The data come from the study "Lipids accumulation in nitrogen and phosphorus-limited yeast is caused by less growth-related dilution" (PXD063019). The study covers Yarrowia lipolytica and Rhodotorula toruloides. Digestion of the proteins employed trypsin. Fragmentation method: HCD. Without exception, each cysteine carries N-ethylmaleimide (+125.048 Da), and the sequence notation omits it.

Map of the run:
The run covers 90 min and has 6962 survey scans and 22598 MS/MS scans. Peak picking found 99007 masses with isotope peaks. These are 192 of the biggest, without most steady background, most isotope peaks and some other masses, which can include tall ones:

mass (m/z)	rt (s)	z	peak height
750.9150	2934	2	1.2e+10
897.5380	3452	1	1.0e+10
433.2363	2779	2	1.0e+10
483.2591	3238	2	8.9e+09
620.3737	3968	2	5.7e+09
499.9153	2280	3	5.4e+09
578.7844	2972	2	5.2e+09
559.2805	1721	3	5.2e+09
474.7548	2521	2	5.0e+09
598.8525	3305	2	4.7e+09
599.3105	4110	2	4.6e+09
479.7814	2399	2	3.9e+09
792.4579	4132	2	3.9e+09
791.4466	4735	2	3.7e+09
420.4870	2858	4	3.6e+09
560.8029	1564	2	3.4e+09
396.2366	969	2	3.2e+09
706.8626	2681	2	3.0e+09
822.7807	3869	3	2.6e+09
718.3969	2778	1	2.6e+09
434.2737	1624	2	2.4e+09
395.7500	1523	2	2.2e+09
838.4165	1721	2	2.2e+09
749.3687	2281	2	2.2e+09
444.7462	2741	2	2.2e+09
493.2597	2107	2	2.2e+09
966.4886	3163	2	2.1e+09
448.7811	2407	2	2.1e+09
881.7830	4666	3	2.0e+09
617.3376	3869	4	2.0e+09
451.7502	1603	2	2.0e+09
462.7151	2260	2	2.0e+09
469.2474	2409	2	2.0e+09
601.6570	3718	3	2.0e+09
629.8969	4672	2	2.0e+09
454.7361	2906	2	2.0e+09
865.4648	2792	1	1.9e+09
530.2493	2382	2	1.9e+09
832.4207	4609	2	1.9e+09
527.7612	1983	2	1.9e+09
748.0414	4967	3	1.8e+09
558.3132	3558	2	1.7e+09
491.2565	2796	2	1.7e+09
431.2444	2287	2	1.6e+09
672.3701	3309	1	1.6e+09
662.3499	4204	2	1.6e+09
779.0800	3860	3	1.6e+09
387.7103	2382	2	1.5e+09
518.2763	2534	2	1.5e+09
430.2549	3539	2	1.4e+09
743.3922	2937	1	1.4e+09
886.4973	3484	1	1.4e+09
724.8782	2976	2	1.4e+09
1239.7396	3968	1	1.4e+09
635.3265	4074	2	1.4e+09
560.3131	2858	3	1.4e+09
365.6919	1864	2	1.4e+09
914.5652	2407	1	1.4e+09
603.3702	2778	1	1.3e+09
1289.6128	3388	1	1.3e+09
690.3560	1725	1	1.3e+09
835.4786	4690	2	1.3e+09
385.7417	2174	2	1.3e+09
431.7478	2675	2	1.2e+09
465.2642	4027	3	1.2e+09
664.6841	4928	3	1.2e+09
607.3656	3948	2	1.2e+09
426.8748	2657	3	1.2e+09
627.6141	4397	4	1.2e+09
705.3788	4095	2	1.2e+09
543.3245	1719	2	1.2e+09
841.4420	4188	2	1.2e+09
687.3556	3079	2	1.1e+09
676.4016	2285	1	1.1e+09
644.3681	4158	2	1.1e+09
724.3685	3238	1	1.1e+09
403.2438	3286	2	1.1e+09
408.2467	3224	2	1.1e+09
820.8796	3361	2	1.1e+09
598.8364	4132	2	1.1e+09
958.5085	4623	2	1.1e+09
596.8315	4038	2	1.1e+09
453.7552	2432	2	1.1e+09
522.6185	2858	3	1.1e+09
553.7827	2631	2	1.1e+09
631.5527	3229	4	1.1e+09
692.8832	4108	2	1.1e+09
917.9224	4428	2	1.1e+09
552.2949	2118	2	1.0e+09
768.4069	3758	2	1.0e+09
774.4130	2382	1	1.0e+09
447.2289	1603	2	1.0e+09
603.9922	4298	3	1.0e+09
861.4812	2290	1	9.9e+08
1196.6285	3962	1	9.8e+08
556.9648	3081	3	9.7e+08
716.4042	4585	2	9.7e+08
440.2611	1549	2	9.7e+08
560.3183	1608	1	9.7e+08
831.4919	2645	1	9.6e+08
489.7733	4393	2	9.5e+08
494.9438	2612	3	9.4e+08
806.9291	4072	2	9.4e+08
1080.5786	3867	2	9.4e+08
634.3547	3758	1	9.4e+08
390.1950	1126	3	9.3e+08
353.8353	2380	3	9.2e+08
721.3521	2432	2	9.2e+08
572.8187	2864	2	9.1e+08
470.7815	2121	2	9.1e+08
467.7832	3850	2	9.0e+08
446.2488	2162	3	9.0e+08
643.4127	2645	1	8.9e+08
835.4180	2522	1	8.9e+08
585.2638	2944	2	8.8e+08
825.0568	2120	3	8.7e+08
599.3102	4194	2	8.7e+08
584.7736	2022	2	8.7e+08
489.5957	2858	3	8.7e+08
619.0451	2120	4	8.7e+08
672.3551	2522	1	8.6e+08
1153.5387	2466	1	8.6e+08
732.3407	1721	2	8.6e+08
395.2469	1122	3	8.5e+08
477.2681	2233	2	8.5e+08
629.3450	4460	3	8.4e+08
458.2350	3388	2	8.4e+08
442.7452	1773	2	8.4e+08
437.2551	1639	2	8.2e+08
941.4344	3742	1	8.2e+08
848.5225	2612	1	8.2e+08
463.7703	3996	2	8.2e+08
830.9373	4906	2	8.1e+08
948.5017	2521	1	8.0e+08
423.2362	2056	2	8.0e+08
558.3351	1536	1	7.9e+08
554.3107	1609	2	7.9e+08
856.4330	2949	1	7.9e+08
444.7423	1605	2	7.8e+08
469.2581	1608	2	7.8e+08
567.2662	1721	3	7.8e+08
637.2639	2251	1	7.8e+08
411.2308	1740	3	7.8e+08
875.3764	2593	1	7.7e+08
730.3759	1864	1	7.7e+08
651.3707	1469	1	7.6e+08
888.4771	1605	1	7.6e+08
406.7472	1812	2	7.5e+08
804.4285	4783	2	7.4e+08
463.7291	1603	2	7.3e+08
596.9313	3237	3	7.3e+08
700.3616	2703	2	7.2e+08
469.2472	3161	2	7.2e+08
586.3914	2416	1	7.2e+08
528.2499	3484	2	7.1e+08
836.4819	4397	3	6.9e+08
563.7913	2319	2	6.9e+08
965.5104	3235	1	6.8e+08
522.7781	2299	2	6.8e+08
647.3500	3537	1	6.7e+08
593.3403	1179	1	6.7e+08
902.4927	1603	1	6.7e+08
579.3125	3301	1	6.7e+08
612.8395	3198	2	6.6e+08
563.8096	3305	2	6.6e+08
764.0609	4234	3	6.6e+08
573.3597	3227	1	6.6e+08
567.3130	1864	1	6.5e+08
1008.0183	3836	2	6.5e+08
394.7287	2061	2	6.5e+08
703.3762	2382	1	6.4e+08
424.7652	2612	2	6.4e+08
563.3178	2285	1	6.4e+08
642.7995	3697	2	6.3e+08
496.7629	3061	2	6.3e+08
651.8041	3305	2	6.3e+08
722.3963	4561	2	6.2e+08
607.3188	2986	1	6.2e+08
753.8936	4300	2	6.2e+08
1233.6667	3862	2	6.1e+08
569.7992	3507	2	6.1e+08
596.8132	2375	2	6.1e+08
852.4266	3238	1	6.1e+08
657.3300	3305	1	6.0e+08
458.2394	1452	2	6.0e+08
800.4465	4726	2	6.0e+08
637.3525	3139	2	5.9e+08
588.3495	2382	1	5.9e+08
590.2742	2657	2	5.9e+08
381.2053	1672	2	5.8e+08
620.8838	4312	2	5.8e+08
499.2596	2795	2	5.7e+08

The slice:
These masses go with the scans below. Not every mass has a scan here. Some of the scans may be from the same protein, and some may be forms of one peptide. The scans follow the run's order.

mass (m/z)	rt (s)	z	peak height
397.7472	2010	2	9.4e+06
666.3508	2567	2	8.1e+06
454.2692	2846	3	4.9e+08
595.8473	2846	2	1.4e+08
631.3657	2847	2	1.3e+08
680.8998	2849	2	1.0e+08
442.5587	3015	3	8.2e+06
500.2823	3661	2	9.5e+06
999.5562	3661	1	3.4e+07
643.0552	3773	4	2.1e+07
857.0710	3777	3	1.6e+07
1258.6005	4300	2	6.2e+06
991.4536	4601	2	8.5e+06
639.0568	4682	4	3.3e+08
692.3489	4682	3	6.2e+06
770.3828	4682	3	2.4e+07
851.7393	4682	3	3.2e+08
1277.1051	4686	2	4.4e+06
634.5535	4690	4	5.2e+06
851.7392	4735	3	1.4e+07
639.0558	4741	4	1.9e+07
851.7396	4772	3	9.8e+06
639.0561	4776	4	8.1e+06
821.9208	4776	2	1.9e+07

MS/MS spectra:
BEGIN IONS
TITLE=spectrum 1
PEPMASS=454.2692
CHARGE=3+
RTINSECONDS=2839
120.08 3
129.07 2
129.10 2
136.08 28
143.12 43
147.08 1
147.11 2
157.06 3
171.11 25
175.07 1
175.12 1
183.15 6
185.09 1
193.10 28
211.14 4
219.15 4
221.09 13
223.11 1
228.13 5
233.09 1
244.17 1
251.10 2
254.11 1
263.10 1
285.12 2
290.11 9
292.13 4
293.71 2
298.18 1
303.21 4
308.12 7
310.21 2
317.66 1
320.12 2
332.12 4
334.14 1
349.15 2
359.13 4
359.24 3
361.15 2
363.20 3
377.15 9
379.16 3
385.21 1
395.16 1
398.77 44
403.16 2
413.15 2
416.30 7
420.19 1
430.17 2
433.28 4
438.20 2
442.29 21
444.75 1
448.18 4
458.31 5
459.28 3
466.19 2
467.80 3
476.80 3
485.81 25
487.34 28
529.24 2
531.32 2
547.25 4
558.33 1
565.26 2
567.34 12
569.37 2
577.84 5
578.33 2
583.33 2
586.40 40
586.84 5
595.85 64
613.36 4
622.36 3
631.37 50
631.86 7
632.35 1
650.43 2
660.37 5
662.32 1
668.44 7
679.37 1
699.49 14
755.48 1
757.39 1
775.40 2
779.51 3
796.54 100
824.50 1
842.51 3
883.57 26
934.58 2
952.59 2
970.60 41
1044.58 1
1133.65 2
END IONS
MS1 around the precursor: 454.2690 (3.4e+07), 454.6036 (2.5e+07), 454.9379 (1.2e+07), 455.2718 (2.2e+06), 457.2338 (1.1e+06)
Assignment: VAGYSSPIVALRK (0.99)
Annotation: 147.11: y1 | 303.21: y2 | 416.30: y3 | 487.34: y4 | 244.17: y4²⁺ | 586.40: y5 | 293.71: y5²⁺ | 699.49: y6 | 796.54: y7 | 398.77: y7²⁺ | 883.57: y8 | 442.29: y8²⁺ | 970.60: y9 | 485.81: y9²⁺ | 567.34: y10²⁺ | 595.85: y11²⁺ | 631.37: y12²⁺ | 171.11: b2 | 228.13: b3 | 565.26: b6 | 662.32: b7 | 775.40: b8 | 129.10: y1-H2O | 569.37: y5-NH3 | 779.51: y7-NH3 | 433.28: y8-H2O²⁺ | 952.59: y9-H2O | 476.80: y9-H2O²⁺ | 558.33: y10-H2O²⁺ | 586.84: y11-H2O²⁺ | 622.36: y12-H2O²⁺ | 547.25: b6-H2O | 757.39: b8-H2O | 143.12: a2 | 129.07: int. AG | 147.08: int. SS-CO | 157.06: int. SS-H2O | 175.07: int. SS | 183.15: int. PI-CO | 185.09: int. SP | 193.10: int. GY-CO | 211.14: int. PI | 221.09: int. GY | 223.11: int. YS-CO | 233.09: int. YS-H2O | 251.10: int. YS | 290.11: int. GYS-H2O | 292.13: int. AGY | 298.18: int. SPI | 308.12: int. GYS | 310.21: int. PIV | 379.16: int. AGYS | 385.21: int. SSPI | 395.16: int. GYSS | 650.43: int. PIVALR | 136.08: immonium Y

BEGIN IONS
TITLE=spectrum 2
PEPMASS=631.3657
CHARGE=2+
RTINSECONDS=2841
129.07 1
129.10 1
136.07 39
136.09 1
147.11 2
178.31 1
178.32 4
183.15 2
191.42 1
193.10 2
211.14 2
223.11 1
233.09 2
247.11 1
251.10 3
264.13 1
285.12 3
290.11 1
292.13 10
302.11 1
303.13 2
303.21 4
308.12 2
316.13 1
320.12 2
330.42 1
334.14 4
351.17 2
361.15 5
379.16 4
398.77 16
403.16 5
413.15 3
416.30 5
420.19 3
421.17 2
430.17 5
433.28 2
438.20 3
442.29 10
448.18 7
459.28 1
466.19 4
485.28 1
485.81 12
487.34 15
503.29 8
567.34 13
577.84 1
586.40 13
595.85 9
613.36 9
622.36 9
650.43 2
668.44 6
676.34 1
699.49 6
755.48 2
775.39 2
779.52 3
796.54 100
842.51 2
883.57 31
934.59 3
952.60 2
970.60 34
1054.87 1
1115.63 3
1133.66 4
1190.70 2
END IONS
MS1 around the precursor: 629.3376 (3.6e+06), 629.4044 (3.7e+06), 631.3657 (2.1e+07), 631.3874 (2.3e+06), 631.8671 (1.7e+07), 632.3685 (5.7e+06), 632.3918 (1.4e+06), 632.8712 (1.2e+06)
Against scan 1, the neutral mass is about 99.07 Da lighter. The two peak together, so the shorter may have broken off the longer in the ion source. The peaks in common include scan 1's y7, y7²⁺, y8, y8²⁺, y9, y9²⁺, y10²⁺ and y11²⁺. Moved by the same mass: scan 1's b3 to 129.07 (b2 here), b6 to 466.19 (b5 here).
Assignment: AGYSSPIVALRK (0.99)
Annotation: 147.11: y1 | 303.21: y2 | 416.30: y3 | 487.34: y4 | 586.40: y5 | 699.49: y6 | 796.54: y7 | 398.77: y7²⁺ | 883.57: y8 | 442.29: y8²⁺ | 970.60: y9 | 485.81: y9²⁺ | 1133.66: y10 | 567.34: y10²⁺ | 595.85: y11²⁺ | 129.07: b2 | 292.13: b3 | 379.16: b4 | 466.19: b5 | 775.39: b8 | 1115.63: b11 | 129.10: y1-H2O | 779.52: y7-NH3 | 433.28: y8-H2O²⁺ | 952.60: y9-H2O | 361.15: b4-H2O | 448.18: b5-H2O | 264.13: a3 | 351.17: a4 | 438.20: a5 | 622.36: p-H2O²⁺ | 183.15: int. PI-CO | 211.14: int. PI | 223.11: int. YS-CO | 233.09: int. YS-H2O | 251.10: int. YS | 290.11: int. GYS-H2O | 308.12: int. GYS | 650.43: int. PIVALR | 136.07: immonium Y

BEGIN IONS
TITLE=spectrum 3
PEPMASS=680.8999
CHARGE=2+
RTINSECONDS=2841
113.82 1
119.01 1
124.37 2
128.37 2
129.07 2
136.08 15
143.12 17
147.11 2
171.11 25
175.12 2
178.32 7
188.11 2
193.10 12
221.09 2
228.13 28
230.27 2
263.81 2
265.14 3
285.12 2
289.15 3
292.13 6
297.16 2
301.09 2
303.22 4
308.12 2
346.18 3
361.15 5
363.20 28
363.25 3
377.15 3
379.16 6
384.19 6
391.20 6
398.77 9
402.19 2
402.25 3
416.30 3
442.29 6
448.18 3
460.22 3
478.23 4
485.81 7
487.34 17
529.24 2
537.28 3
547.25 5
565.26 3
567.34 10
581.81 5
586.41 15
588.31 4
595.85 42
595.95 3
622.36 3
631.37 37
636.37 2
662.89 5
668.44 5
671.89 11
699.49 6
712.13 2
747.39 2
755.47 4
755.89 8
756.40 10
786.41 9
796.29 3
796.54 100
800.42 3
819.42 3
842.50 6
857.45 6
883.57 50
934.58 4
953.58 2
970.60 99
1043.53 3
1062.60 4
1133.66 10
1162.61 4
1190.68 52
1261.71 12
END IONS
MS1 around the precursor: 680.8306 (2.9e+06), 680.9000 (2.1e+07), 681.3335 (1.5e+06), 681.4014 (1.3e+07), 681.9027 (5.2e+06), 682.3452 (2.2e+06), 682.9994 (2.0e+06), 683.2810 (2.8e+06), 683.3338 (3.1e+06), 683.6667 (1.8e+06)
The same neutral mass as scan 1, in a different charge state and at about the same time. Shared peaks include that scan's y7²⁺, y8, y8²⁺, y9, y9²⁺, y10²⁺, y11²⁺ and y12²⁺.
Assignment: VAGYSSPIVALRK (0.99)
Annotation: 147.11: y1 | 303.22: y2 | 416.30: y3 | 487.34: y4 | 586.41: y5 | 699.49: y6 | 796.54: y7 | 398.77: y7²⁺ | 883.57: y8 | 442.29: y8²⁺ | 970.60: y9 | 485.81: y9²⁺ | 1133.66: y10 | 567.34: y10²⁺ | 1190.68: y11 | 595.85: y11²⁺ | 1261.71: y12 | 631.37: y12²⁺ | 171.11: b2 | 228.13: b3 | 391.20: b4 | 478.23: b5 | 565.26: b6 | 953.58: y9-NH3 | 622.36: y12-H2O²⁺ | 460.22: b5-H2O | 547.25: b6-H2O | 143.12: a2 | 363.20: a4 | 671.89: p-H2O²⁺ | 129.07: int. AG | 193.10: int. GY-CO | 221.09: int. GY | 292.13: int. AGY | 308.12: int. GYS | 379.16: int. AGYS | 136.08: immonium Y

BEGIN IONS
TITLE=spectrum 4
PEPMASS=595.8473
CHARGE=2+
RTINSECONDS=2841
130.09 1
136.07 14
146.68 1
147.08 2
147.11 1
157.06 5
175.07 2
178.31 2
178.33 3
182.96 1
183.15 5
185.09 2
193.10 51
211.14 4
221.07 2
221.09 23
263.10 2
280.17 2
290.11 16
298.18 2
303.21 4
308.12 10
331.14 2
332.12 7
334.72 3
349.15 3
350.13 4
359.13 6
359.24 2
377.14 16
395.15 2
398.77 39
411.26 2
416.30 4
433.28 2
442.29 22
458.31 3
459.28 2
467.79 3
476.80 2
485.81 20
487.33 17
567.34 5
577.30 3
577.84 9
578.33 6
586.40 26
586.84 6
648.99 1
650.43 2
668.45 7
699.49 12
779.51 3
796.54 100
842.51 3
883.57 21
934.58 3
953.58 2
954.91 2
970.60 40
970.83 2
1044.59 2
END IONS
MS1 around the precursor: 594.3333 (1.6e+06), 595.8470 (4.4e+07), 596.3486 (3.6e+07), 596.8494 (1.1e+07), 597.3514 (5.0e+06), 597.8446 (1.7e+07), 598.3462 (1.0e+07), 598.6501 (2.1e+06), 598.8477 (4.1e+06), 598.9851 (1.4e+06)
Relative to scan 2, this peptide measures about 71.04 Da lighter. The two peak together, so the shorter may have broken off the longer in the ion source. Shared peaks include scan 2's y6, y7, y7²⁺, y8, y8²⁺, y9, y9²⁺ and y10²⁺. Moved by the same mass: that scan's b3 to 221.09 (b2 here), b4 to 308.12 (b3 here), b5 to 395.15 (b4 here), b11 to 1044.59 (b10 here).
Assignment: GYSSPIVALRK (0.99)
Annotation: 147.11: y1 | 303.21: y2 | 416.30: y3 | 487.33: y4 | 586.40: y5 | 699.49: y6 | 796.54: y7 | 398.77: y7²⁺ | 883.57: y8 | 442.29: y8²⁺ | 970.60: y9 | 485.81: y9²⁺ | 567.34: y10²⁺ | 221.09: b2 | 308.12: b3 | 395.15: b4 | 1044.59: b10 | 130.09: y1-NH3 | 779.51: y7-NH3 | 433.28: y8-H2O²⁺ | 953.58: y9-NH3 | 476.80: y9-H2O²⁺ | 290.11: b3-H2O | 377.14: b4-H2O | 193.10: a2 | 586.84: p-H2O²⁺ | 147.08: int. SS-CO | 157.06: int. SS-H2O | 175.07: int. SS | 183.15: int. PI-CO | 185.09: int. SP | 211.14: int. PI | 280.17: int. SPI-H2O | 298.18: int. SPI | 650.43: int. PIVALR | 136.07: immonium Y

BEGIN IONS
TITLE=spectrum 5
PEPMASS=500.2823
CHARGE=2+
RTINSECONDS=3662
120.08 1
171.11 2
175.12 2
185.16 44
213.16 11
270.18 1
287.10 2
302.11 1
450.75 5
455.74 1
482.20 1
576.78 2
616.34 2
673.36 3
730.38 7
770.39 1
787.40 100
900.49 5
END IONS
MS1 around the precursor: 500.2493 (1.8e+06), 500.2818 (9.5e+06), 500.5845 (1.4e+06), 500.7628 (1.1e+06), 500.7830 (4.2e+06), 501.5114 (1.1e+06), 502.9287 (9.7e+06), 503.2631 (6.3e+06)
Assignment: VIGGGDGGVLR (0.99)
Annotation: 175.12: y1 | 616.34: y6 | 673.36: y7 | 730.38: y8 | 787.40: y9 | 900.49: y10 | 450.75: y10²⁺ | 213.16: b2 | 270.18: b3 | 185.16: a2 | 171.11: int. IG | 287.10: int. GGGD

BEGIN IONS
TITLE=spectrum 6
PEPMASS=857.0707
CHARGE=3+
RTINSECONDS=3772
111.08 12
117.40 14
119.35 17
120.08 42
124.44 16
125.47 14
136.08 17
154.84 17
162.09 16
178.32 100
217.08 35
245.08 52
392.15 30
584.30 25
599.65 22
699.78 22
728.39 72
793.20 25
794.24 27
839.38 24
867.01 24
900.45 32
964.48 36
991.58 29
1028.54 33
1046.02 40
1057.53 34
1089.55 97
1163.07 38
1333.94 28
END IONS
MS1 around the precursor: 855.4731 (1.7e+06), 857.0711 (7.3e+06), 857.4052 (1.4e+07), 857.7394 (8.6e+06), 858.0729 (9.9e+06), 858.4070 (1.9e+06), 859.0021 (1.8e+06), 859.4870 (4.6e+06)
Assignment: DEFSYQEM[Oxidation]IAHLPLASHPNPEK (0.90)
Annotation: 584.30: y5 | 1089.55: y10 | 900.45: y16²⁺ | 964.48: y17²⁺ | 1046.02: y18²⁺ | 1163.07: y20²⁺ | 245.08: b2 | 392.15: b3 | 217.08: a2 | 120.08: immonium F | 136.08: immonium Y

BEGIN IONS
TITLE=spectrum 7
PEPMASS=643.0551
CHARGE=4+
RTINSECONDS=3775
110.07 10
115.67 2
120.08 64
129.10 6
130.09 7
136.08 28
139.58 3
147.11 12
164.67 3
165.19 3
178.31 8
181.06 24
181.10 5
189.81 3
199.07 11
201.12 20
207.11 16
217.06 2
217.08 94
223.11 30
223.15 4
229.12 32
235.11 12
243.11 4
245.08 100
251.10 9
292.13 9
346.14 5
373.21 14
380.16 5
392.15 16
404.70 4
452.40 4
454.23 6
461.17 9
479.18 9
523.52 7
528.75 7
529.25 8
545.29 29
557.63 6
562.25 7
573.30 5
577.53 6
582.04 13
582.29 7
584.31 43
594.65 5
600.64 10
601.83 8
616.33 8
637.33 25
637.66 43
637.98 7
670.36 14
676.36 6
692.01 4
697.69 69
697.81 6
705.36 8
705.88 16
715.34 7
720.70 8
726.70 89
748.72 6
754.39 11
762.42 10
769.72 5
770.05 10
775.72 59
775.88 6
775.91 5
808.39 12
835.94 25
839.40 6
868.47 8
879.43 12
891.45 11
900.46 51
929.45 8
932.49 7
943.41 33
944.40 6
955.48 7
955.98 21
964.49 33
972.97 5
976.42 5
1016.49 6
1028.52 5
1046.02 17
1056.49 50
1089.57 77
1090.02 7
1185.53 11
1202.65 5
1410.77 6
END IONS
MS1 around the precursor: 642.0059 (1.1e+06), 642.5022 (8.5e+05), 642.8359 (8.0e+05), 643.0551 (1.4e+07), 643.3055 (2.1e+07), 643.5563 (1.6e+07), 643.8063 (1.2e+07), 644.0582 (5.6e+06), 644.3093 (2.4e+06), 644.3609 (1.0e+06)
Same neutral mass as scan 6, in a different charge state and at about the same time. The peaks in common include that scan's b2, b3, y5, y10, y16²⁺, y17²⁺ and y18²⁺.
Assignment: DEFSYQEM[Oxidation]IAHLPLASHPNPEK (0.99)
Annotation: 147.11: y1 | 373.21: y3 | 584.31: y5 | 808.39: y7 | 404.70: y7²⁺ | 879.43: y8 | 1089.57: y10 | 545.29: y10²⁺ | 1202.65: y11 | 601.83: y11²⁺ | 670.36: y12²⁺ | 1410.77: y13 | 705.88: y13²⁺ | 762.42: y14²⁺ | 835.94: y15²⁺ | 557.63: y15³⁺ | 900.46: y16²⁺ | 600.64: y16³⁺ | 964.49: y17²⁺ | 1046.02: y18²⁺ | 697.69: y18³⁺ | 726.70: y19³⁺ | 775.72: y20³⁺ | 582.04: y20⁴⁺ | 245.08: b2 | 392.15: b3 | 479.18: b4 | 129.10: y1-H2O | 130.09: y1-NH3 | 868.47: y16-CH4SO²⁺ | 891.45: y16-H2O²⁺ | 932.49: y17-CH4SO²⁺ | 955.48: y17-H2O²⁺ | 955.98: y17-NH3²⁺ | 461.17: b4-H2O | 1090.02: b19-H2O²⁺ | 217.08: a2 | 207.11: int. FS-CO | 223.11: int. SY-CO | 235.11: int. FS | 251.10: int. SY | 292.13: int. YQ | 110.07: immonium H | 120.08: immonium F | 136.08: immonium Y | 582.29: y20⁴⁺ 13C
Likely interfering peptide: VEICNFSGYK (2+), giving 229.12: b2 | 454.23: y4 | 715.34: y6 | 943.41: y7 | 1056.49: y8 | 1185.53: y9

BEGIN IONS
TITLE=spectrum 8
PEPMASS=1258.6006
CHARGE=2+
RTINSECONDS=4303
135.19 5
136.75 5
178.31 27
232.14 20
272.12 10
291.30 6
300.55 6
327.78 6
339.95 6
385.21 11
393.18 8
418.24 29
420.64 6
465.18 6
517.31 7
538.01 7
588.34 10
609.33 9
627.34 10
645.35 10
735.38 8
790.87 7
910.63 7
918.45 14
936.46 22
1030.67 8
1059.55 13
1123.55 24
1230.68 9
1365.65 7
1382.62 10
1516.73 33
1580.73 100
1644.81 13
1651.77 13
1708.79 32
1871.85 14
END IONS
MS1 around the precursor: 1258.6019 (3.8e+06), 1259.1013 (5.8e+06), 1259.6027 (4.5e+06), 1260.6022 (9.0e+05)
Assignment: TSTLLEYGAPTGSDGPSFM[Oxidation]AVSVGR (0.90)
Annotation: 232.14: y2 | 418.24: y4 | 517.31: y5 | 588.34: y6 | 735.38: y7 | 1123.55: y11 | 1382.62: y14 | 1580.73: y16 | 790.87: y16²⁺ | 1651.77: y17 | 1708.79: y18 | 1871.85: y19 | 645.35: b6 | 936.46: b9 | 1059.55: y11-CH4SO | 1516.73: y16-CH4SO | 272.12: b3-H2O | 385.21: b4-H2O | 627.34: b6-H2O | 918.45: b9-H2O

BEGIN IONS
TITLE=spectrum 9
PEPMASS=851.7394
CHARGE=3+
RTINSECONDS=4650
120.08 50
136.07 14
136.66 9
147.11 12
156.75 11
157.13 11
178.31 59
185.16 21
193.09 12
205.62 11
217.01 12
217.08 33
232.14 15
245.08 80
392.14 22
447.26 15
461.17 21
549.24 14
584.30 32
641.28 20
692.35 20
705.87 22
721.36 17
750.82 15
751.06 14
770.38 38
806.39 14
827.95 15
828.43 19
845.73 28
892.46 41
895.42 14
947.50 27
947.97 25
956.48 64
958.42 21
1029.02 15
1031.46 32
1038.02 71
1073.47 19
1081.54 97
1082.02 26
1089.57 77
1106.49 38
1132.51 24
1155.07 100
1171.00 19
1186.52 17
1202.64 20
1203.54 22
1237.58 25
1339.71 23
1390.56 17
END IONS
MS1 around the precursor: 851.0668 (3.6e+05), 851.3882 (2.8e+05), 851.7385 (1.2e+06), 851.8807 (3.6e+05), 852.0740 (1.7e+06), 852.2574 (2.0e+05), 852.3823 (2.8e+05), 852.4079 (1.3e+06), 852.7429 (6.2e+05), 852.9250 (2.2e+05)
Against scan 6, this peptide measures about 15.99 Da lighter. The peaks in common include that scan's b2, b3, y5 and y10. Moved by the same mass, divided by the ion's charge: scan 6's y16²⁺ to 892.46, y17²⁺ to 956.48, y18²⁺ to 1038.02, y20²⁺ to 1155.07.
Assignment: DEFSYQEMIAHLPLASHPNPEK (0.99)
Annotation: 147.11: y1 | 584.30: y5 | 721.36: y6 | 1089.57: y10 | 1202.64: y11 | 1339.71: y12 | 705.87: y13²⁺ | 892.46: y16²⁺ | 956.48: y17²⁺ | 1038.02: y18²⁺ | 1081.54: y19²⁺ | 1155.07: y20²⁺ | 770.38: y20³⁺ | 245.08: b2 | 392.14: b3 | 947.50: y17-H2O²⁺ | 947.97: y17-NH3²⁺ | 1029.02: y18-H2O²⁺ | 461.17: b4-H2O | 217.08: a2 | 845.73: p-H2O³⁺ | 120.08: immonium F | 136.07: immonium Y

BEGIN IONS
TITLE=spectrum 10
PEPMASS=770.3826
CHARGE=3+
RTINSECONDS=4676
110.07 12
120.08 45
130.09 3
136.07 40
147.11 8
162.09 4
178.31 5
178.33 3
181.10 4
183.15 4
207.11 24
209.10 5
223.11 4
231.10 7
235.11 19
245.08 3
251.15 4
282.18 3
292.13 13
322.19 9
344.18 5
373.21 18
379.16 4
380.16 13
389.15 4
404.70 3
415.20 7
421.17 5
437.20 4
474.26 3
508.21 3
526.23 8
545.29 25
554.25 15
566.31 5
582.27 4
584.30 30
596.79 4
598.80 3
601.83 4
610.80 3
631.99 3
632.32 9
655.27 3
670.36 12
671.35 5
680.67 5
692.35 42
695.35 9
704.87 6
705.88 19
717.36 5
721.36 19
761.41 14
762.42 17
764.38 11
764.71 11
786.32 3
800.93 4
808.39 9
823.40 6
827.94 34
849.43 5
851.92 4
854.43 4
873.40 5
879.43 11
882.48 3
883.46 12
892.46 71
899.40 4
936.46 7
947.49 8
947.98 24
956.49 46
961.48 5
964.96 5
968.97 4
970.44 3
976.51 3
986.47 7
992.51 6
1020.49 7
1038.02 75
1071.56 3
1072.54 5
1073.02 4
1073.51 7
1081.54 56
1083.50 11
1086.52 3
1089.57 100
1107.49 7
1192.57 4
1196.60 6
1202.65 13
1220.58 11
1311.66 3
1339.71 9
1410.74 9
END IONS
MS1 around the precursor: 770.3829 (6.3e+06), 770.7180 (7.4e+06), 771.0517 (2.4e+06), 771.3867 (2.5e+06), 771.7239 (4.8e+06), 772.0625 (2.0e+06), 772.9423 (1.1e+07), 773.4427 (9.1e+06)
Relative to scan 9, the neutral mass is about 244.07 Da lighter. The two peak together, so the shorter may have broken off the longer in the ion source. The peaks in common include that scan's y10, y11, y12, y13²⁺, y16²⁺, y17²⁺, y18²⁺ and y19²⁺.
Assignment: FSYQEMIAHLPLASHPNPEK (0.99)
Annotation: 147.11: y1 | 373.21: y3 | 584.30: y5 | 721.36: y6 | 808.39: y7 | 404.70: y7²⁺ | 879.43: y8 | 992.51: y9 | 1089.57: y10 | 545.29: y10²⁺ | 1202.65: y11 | 601.83: y11²⁺ | 1339.71: y12 | 670.36: y12²⁺ | 1410.74: y13 | 705.88: y13²⁺ | 762.42: y14²⁺ | 827.94: y15²⁺ | 892.46: y16²⁺ | 956.49: y17²⁺ | 1038.02: y18²⁺ | 692.35: y18³⁺ | 1081.54: y19²⁺ | 235.11: b2 | 526.23: b4 | 655.27: b5 | 786.32: b6 | 899.40: b7 | 970.44: b8 | 1107.49: b9 | 554.25: b9²⁺ | 1220.58: b10 | 610.80: b10²⁺ | 968.97: b17²⁺ | 130.09: y1-NH3 | 1071.56: y10-H2O | 1072.54: y10-NH3 | 883.46: y16-H2O²⁺ | 947.49: y17-H2O²⁺ | 947.98: y17-NH3²⁺ | 380.16: b3-H2O | 854.43: b15-H2O²⁺ | 1073.02: b19-H2O²⁺ | 1073.51: b19-NH3²⁺ | 207.11: a2 | 764.38: p-H2O³⁺ | 764.71: p-NH3³⁺ | 209.10: int. AH | 251.15: int. HL | 282.18: int. PLA | 292.13: int. YQ | 322.19: int. IAH | 379.16: int. SYQ | 389.15: int. QEM | 421.17: int. YQE | 110.07: immonium H | 120.08: immonium F | 136.07: immonium Y

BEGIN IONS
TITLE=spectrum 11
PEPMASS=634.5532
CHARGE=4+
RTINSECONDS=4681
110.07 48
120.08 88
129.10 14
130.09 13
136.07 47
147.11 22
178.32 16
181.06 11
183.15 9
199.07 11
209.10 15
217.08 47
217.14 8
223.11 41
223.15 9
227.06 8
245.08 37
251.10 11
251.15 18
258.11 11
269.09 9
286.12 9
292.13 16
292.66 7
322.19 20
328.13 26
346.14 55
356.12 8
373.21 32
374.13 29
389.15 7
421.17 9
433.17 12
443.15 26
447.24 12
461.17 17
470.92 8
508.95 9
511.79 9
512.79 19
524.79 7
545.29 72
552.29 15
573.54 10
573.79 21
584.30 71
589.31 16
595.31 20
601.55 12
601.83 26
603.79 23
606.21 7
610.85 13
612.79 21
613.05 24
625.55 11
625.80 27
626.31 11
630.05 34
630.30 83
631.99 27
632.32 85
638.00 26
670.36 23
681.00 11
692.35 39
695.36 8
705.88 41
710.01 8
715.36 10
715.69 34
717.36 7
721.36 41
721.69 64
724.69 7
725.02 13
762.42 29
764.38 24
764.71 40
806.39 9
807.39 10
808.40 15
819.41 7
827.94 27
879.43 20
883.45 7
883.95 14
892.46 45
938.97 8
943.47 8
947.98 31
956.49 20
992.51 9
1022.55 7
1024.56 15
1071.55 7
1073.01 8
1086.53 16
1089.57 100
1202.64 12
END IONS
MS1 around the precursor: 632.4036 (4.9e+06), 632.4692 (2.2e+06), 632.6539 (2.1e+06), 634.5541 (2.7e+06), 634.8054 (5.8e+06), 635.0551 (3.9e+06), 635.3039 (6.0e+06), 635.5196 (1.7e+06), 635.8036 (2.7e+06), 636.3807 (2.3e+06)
Assignment: unidentified

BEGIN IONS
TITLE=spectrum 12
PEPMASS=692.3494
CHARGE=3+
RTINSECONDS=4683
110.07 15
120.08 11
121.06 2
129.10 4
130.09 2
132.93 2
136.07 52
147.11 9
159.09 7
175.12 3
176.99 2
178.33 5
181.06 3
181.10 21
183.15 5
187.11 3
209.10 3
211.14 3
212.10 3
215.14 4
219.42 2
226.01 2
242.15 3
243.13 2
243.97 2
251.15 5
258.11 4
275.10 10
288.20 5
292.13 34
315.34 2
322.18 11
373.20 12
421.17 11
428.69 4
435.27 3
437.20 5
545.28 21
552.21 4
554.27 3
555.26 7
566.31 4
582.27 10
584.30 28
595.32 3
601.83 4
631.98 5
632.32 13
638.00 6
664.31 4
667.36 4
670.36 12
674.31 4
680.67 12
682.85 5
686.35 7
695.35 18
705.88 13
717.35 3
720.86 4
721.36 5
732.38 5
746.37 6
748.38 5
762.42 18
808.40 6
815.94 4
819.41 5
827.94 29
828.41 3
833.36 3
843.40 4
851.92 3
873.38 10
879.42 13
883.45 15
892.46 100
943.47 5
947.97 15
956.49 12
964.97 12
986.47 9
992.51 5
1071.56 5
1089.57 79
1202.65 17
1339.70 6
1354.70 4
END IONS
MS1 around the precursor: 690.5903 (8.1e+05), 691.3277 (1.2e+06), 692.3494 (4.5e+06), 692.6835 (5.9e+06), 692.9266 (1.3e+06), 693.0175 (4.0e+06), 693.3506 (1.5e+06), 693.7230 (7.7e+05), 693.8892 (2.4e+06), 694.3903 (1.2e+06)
Relative to scan 10, this peptide measures about 234.10 Da lighter. The two peak together, so the shorter may have broken off the longer in the ion source. Recurring here: scan 10's y11²⁺, y12, y12²⁺, y13²⁺, y14²⁺, y15²⁺, y16²⁺ and y17²⁺. Shifted by that mass, divided by the ion's charge: that scan's b4 to 292.13 (b2 here), b5 to 421.17 (b3 here), b6 to 552.21 (b4 here), b9 to 873.38 (b7 here), b9²⁺ to 437.20 (b7²⁺ here).
Assignment: YQEMIAHLPLASHPNPEK (0.99)
Annotation: 147.11: y1 | 373.20: y3 | 187.11: y3²⁺ | 584.30: y5 | 721.36: y6 | 808.40: y7 | 879.42: y8 | 992.51: y9 | 1089.57: y10 | 545.28: y10²⁺ | 1202.65: y11 | 601.83: y11²⁺ | 1339.70: y12 | 670.36: y12²⁺ | 705.88: y13²⁺ | 762.42: y14²⁺ | 827.94: y15²⁺ | 892.46: y16²⁺ | 956.49: y17²⁺ | 638.00: y17³⁺ | 292.13: b2 | 421.17: b3 | 552.21: b4 | 873.38: b7 | 437.20: b7²⁺ | 986.47: b8 | 746.37: b13²⁺ | 851.92: b15²⁺ | 964.97: b17²⁺ | 129.10: y1-H2O | 130.09: y1-NH3 | 1071.56: y10-H2O | 883.45: y16-H2O²⁺ | 947.97: y17-NH3²⁺ | 275.10: b2-NH3 | 428.69: b7-NH3²⁺ | 843.40: b15-NH3²⁺ | 686.35: p-H2O³⁺ | 183.15: int. LP-CO | 209.10: int. AH | 211.14: int. LP | 212.10: int. PN | 251.15: int. HL | 258.11: int. QE | 322.18: int. IAH | 435.27: int. IAHL | 110.07: immonium H | 136.07: immonium Y

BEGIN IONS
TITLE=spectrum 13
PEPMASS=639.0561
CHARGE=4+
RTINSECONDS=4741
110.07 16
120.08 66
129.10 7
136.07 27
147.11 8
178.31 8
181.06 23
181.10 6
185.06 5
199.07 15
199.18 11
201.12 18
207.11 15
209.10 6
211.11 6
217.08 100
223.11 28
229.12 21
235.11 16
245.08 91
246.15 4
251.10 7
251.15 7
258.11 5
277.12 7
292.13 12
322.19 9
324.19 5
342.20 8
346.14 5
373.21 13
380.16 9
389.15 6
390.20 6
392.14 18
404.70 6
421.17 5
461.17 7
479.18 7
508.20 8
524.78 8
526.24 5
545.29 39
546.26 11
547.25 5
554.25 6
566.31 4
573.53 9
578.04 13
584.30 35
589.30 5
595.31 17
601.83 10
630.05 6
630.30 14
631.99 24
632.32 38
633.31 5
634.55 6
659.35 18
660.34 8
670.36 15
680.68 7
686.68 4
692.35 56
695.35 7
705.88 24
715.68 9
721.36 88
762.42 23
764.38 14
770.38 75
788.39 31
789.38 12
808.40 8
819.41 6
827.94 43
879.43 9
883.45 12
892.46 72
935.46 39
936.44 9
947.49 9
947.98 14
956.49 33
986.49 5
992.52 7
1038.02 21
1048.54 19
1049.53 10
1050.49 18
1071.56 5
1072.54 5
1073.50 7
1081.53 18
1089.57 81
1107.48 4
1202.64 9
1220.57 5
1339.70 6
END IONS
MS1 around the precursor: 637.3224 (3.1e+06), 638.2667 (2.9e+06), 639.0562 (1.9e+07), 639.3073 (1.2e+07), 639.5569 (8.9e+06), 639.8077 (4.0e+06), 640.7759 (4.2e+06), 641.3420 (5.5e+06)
The same neutral mass as scan 9, in a different charge state, but 2 min later. The peaks in common include that scan's y11, y12, y13²⁺, y16²⁺, y17²⁺, y18²⁺, y19²⁺ and y20³⁺.
Assignment: DEFSYQEMIAHLPLASHPNPEK (0.99)
Annotation: 147.11: y1 | 373.21: y3 | 584.30: y5 | 721.36: y6 | 808.40: y7 | 404.70: y7²⁺ | 879.43: y8 | 992.52: y9 | 1089.57: y10 | 545.29: y10²⁺ | 1202.64: y11 | 601.83: y11²⁺ | 1339.70: y12 | 670.36: y12²⁺ | 705.88: y13²⁺ | 762.42: y14²⁺ | 827.94: y15²⁺ | 892.46: y16²⁺ | 595.31: y16³⁺ | 956.49: y17²⁺ | 1038.02: y18²⁺ | 692.35: y18³⁺ | 1081.53: y19²⁺ | 770.38: y20³⁺ | 578.04: y20⁴⁺ | 245.08: b2 | 392.14: b3 | 479.18: b4 | 129.10: y1-H2O | 1071.56: y10-H2O | 1072.54: y10-NH3 | 883.45: y16-H2O²⁺ | 947.49: y17-H2O²⁺ | 947.98: y17-NH3²⁺ | 461.17: b4-H2O | 217.08: a2 | 634.55: p-H2O⁴⁺ | 207.11: int. FS-CO | 209.10: int. AH | 223.11: int. SY-CO | 235.11: int. FS | 251.10: int. SY | 251.15: int. HL | 258.11: int. QE | 277.12: int. EF | 292.13: int. YQ | 322.19: int. IAH | 389.15: int. QEM | 421.17: int. YQE | 508.20: int. SYQE | 110.07: immonium H | 120.08: immonium F | 136.07: immonium Y

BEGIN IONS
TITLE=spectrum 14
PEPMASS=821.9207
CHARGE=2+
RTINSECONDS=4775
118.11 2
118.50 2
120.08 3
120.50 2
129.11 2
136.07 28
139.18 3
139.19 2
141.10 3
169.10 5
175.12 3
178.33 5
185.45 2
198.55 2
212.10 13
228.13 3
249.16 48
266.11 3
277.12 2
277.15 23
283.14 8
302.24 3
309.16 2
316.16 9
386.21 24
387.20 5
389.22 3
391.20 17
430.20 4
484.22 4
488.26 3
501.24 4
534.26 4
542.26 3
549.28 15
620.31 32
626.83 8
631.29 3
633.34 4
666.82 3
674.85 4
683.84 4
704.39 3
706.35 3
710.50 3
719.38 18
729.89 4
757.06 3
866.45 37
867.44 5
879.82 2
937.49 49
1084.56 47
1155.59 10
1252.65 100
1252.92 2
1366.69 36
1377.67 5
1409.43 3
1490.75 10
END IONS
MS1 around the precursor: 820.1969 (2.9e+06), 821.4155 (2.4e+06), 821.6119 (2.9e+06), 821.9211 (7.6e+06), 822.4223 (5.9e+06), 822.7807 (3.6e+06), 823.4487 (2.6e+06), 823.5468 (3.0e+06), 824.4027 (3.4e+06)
Assignment: YINPAFAFVAYPNR (0.99)
Annotation: 175.12: y1 | 386.21: y3 | 549.28: y4 | 620.31: y5 | 719.38: y6 | 866.45: y7 | 937.49: y8 | 1084.56: y9 | 1155.59: y10 | 1252.65: y11 | 626.83: y11²⁺ | 1366.69: y12 | 683.84: y12²⁺ | 277.15: b2 | 391.20: b3 | 488.26: b4 | 706.35: b6 | 534.26: y9-NH3²⁺ | 542.26: b5-NH3 | 249.16: a2 | 141.10: int. PA-CO | 169.10: int. PA | 212.10: int. NP | 283.14: int. NPA | 316.16: int. PAF | 387.20: int. PAFA | 389.22: int. AFVA | 633.34: int. PAFAFV | 120.08: immonium F | 129.11: immonium R | 136.07: immonium Y

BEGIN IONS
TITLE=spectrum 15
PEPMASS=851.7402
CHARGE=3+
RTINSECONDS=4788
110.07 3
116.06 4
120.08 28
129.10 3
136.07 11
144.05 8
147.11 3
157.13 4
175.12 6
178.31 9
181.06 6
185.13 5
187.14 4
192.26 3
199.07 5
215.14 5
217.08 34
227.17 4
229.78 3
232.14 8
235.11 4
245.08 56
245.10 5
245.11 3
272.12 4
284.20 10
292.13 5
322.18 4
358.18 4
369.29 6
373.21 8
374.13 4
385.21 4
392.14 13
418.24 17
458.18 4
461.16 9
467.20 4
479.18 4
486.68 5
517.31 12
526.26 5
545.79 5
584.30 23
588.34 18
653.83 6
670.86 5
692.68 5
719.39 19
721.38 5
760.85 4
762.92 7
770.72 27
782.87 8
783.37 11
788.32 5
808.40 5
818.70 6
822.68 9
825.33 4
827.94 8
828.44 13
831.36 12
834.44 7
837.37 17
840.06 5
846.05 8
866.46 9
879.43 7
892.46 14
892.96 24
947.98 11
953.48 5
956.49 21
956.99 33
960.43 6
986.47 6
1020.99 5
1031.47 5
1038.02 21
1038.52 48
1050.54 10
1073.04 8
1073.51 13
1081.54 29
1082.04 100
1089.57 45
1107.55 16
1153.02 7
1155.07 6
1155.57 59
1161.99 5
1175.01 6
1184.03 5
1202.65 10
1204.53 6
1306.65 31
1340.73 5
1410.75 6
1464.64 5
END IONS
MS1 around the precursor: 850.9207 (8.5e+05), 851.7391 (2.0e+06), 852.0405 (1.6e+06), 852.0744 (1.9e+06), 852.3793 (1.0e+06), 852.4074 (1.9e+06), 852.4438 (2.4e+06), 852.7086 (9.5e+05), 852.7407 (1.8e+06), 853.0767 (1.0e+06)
The same precursor as scan 9, but 2 min later. Recurring here: that scan's y5, y10, y11, y16²⁺, y17²⁺, y18²⁺, y19²⁺ and y20²⁺.
Assignment: DEFSYQEMIAHLPLASHPNPEK (0.99)
Annotation: 147.11: y1 | 373.21: y3 | 584.30: y5 | 808.40: y7 | 879.43: y8 | 1089.57: y10 | 1202.65: y11 | 1410.75: y13 | 827.94: y15²⁺ | 892.46: y16²⁺ | 956.49: y17²⁺ | 1038.02: y18²⁺ | 1081.54: y19²⁺ | 1155.07: y20²⁺ | 245.08: b2 | 392.14: b3 | 479.18: b4 | 1464.64: b12 | 129.10: y1-H2O | 947.98: y17-NH3²⁺ | 461.16: b4-H2O | 217.08: a2 | 846.05: p-NH3³⁺ | 322.18: int. IAH | 110.07: immonium H | 120.08: immonium F | 136.07: immonium Y | 828.44: y15²⁺ 13C | 892.96: y16²⁺ 13C | 956.99: y17²⁺ 13C | 1038.52: y18²⁺ 13C

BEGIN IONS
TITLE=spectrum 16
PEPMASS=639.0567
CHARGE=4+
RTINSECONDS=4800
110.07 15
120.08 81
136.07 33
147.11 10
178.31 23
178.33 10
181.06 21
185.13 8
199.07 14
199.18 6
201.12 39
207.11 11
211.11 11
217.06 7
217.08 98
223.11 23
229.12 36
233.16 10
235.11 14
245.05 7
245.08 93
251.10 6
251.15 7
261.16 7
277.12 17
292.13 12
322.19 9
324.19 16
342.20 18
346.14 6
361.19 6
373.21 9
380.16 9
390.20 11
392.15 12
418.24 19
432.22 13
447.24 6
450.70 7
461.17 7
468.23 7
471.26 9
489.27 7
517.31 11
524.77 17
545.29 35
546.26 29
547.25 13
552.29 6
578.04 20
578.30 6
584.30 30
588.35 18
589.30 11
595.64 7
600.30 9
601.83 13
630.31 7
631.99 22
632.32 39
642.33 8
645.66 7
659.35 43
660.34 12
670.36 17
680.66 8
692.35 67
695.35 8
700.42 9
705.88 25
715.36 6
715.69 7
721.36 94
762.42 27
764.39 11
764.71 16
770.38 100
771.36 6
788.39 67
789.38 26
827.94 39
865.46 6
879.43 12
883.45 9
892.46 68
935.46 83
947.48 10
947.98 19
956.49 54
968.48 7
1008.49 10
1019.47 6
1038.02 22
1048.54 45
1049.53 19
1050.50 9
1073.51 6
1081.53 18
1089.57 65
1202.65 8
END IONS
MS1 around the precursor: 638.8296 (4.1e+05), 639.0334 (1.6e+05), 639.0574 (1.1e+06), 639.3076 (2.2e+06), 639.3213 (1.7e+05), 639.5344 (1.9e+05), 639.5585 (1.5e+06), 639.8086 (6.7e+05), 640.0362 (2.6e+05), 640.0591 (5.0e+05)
Same neutral mass as scan 15, in a different charge state and at about the same time. Recurring here: scan 15's y8, y10, y11, y15²⁺, y16²⁺, y17²⁺, y18²⁺ and y19²⁺.
Assignment: DEFSYQEMIAHLPLASHPNPEK (0.99)
Annotation: 147.11: y1 | 373.21: y3 | 584.30: y5 | 721.36: y6 | 361.19: y6²⁺ | 879.43: y8 | 1089.57: y10 | 545.29: y10²⁺ | 1202.65: y11 | 601.83: y11²⁺ | 670.36: y12²⁺ | 447.24: y12³⁺ | 705.88: y13²⁺ | 762.42: y14²⁺ | 827.94: y15²⁺ | 552.29: y15³⁺ | 892.46: y16²⁺ | 956.49: y17²⁺ | 1038.02: y18²⁺ | 692.35: y18³⁺ | 1081.53: y19²⁺ | 770.38: y20³⁺ | 578.04: y20⁴⁺ | 245.08: b2 | 392.15: b3 | 883.45: y16-H2O²⁺ | 947.48: y17-H2O²⁺ | 947.98: y17-NH3²⁺ | 461.17: b4-H2O | 217.08: a2 | 185.13: int. IA | 207.11: int. FS-CO | 223.11: int. SY-CO | 235.11: int. FS | 251.10: int. SY | 251.15: int. HL | 277.12: int. EF | 292.13: int. YQ | 322.19: int. IAH | 110.07: immonium H | 120.08: immonium F | 136.07: immonium Y

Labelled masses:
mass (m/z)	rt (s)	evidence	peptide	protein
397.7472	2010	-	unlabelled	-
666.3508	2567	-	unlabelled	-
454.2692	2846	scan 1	VAGYSSPIVALRK	BY PROTMAP: gi|472586130|gb|EMS23658.1| homoisocitrate dehydrogenase [Rhodosporidium toruloides NP11] gi|647397786|emb|CDR41047.1| RHTO0S05e11166g1_1 [Rhodosporidium toruloides] (A0A0K3CNQ1)
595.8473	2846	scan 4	GYSSPIVALRK	BY PROTMAP: gi|472586130|gb|EMS23658.1| homoisocitrate dehydrogenase [Rhodosporidium toruloides NP11] gi|647397786|emb|CDR41047.1| RHTO0S05e11166g1_1 [Rhodosporidium toruloides] (A0A0K3CNQ1)
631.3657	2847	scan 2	AGYSSPIVALRK	BY PROTMAP: gi|472586130|gb|EMS23658.1| homoisocitrate dehydrogenase [Rhodosporidium toruloides NP11] gi|647397786|emb|CDR41047.1| RHTO0S05e11166g1_1 [Rhodosporidium toruloides] (A0A0K3CNQ1)
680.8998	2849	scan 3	VAGYSSPIVALRK	BY PROTMAP: gi|472586130|gb|EMS23658.1| homoisocitrate dehydrogenase [Rhodosporidium toruloides NP11] gi|647397786|emb|CDR41047.1| RHTO0S05e11166g1_1 [Rhodosporidium toruloides] (A0A0K3CNQ1)
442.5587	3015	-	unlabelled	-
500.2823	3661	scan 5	VIGGGDGGVLR	Saccharopine dehydrogenase [NADP(+), L-glutamate-forming] (A0A2T0A4G7)
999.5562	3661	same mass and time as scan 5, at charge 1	VIGGGDGGVLR	Saccharopine dehydrogenase [NADP(+), L-glutamate-forming] (A0A2T0A4G7)
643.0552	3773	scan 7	DEFSYQEM[Oxidation]IAHLPLASHPNPEK	Saccharopine dehydrogenase [NADP(+), L-glutamate-forming] (A0A2T0A4G7)
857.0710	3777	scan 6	DEFSYQEM[Oxidation]IAHLPLASHPNPEK	Saccharopine dehydrogenase [NADP(+), L-glutamate-forming] (A0A2T0A4G7)
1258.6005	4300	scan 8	TSTLLEYGAPTGSDGPSFM[Oxidation]AVSVGR	Saccharopine dehydrogenase [NADP(+), L-glutamate-forming] (A0A2T0A4G7)
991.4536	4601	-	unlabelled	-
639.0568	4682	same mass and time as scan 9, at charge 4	DEFSYQEMIAHLPLASHPNPEK	Saccharopine dehydrogenase [NADP(+), L-glutamate-forming] (A0A2T0A4G7)
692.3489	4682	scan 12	YQEMIAHLPLASHPNPEK	Saccharopine dehydrogenase [NADP(+), L-glutamate-forming] (A0A2T0A4G7)
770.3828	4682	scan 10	FSYQEMIAHLPLASHPNPEK	Saccharopine dehydrogenase [NADP(+), L-glutamate-forming] (A0A2T0A4G7)
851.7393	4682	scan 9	DEFSYQEMIAHLPLASHPNPEK	Saccharopine dehydrogenase [NADP(+), L-glutamate-forming] (A0A2T0A4G7)
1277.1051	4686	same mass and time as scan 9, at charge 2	DEFSYQEMIAHLPLASHPNPEK	Saccharopine dehydrogenase [NADP(+), L-glutamate-forming] (A0A2T0A4G7)
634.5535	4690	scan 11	unlabelled	-
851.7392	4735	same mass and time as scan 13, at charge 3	DEFSYQEMIAHLPLASHPNPEK	Saccharopine dehydrogenase [NADP(+), L-glutamate-forming] (A0A2T0A4G7)
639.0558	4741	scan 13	DEFSYQEMIAHLPLASHPNPEK	Saccharopine dehydrogenase [NADP(+), L-glutamate-forming] (A0A2T0A4G7)
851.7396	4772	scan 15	DEFSYQEMIAHLPLASHPNPEK	Saccharopine dehydrogenase [NADP(+), L-glutamate-forming] (A0A2T0A4G7)
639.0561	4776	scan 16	DEFSYQEMIAHLPLASHPNPEK	Saccharopine dehydrogenase [NADP(+), L-glutamate-forming] (A0A2T0A4G7)
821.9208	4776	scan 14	YINPAFAFVAYPNR	Saccharopine dehydrogenase [NADP(+), L-glutamate-forming] (A0A2T0A4G7)

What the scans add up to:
- Scans 1, 2, 3 and 4: 3 peptides of BY PROTMAP: gi|472586130|gb|EMS23658.1| homoisocitrate dehydrogenase [Rhodosporidium toruloides NP11] gi|647397786|emb|CDR41047.1| RHTO0S05e11166g1_1 [Rhodosporidium toruloides] (FGENESH: predicted gene_12.323, A0A0K3CNQ1). These scans cover residues 90-102 of its 363 residues.
- Scans 5, 6, 7, 8, 9, 10, 12, 13, 14, 15 and 16: 6 peptides of Saccharopine dehydrogenase [NADP(+), L-glutamate-forming] (AAT19DRAFT_16833, A0A2T0A4G7). These scans cover residues 69-90, 93-103, 509-522 and 678-702 of its 750 residues.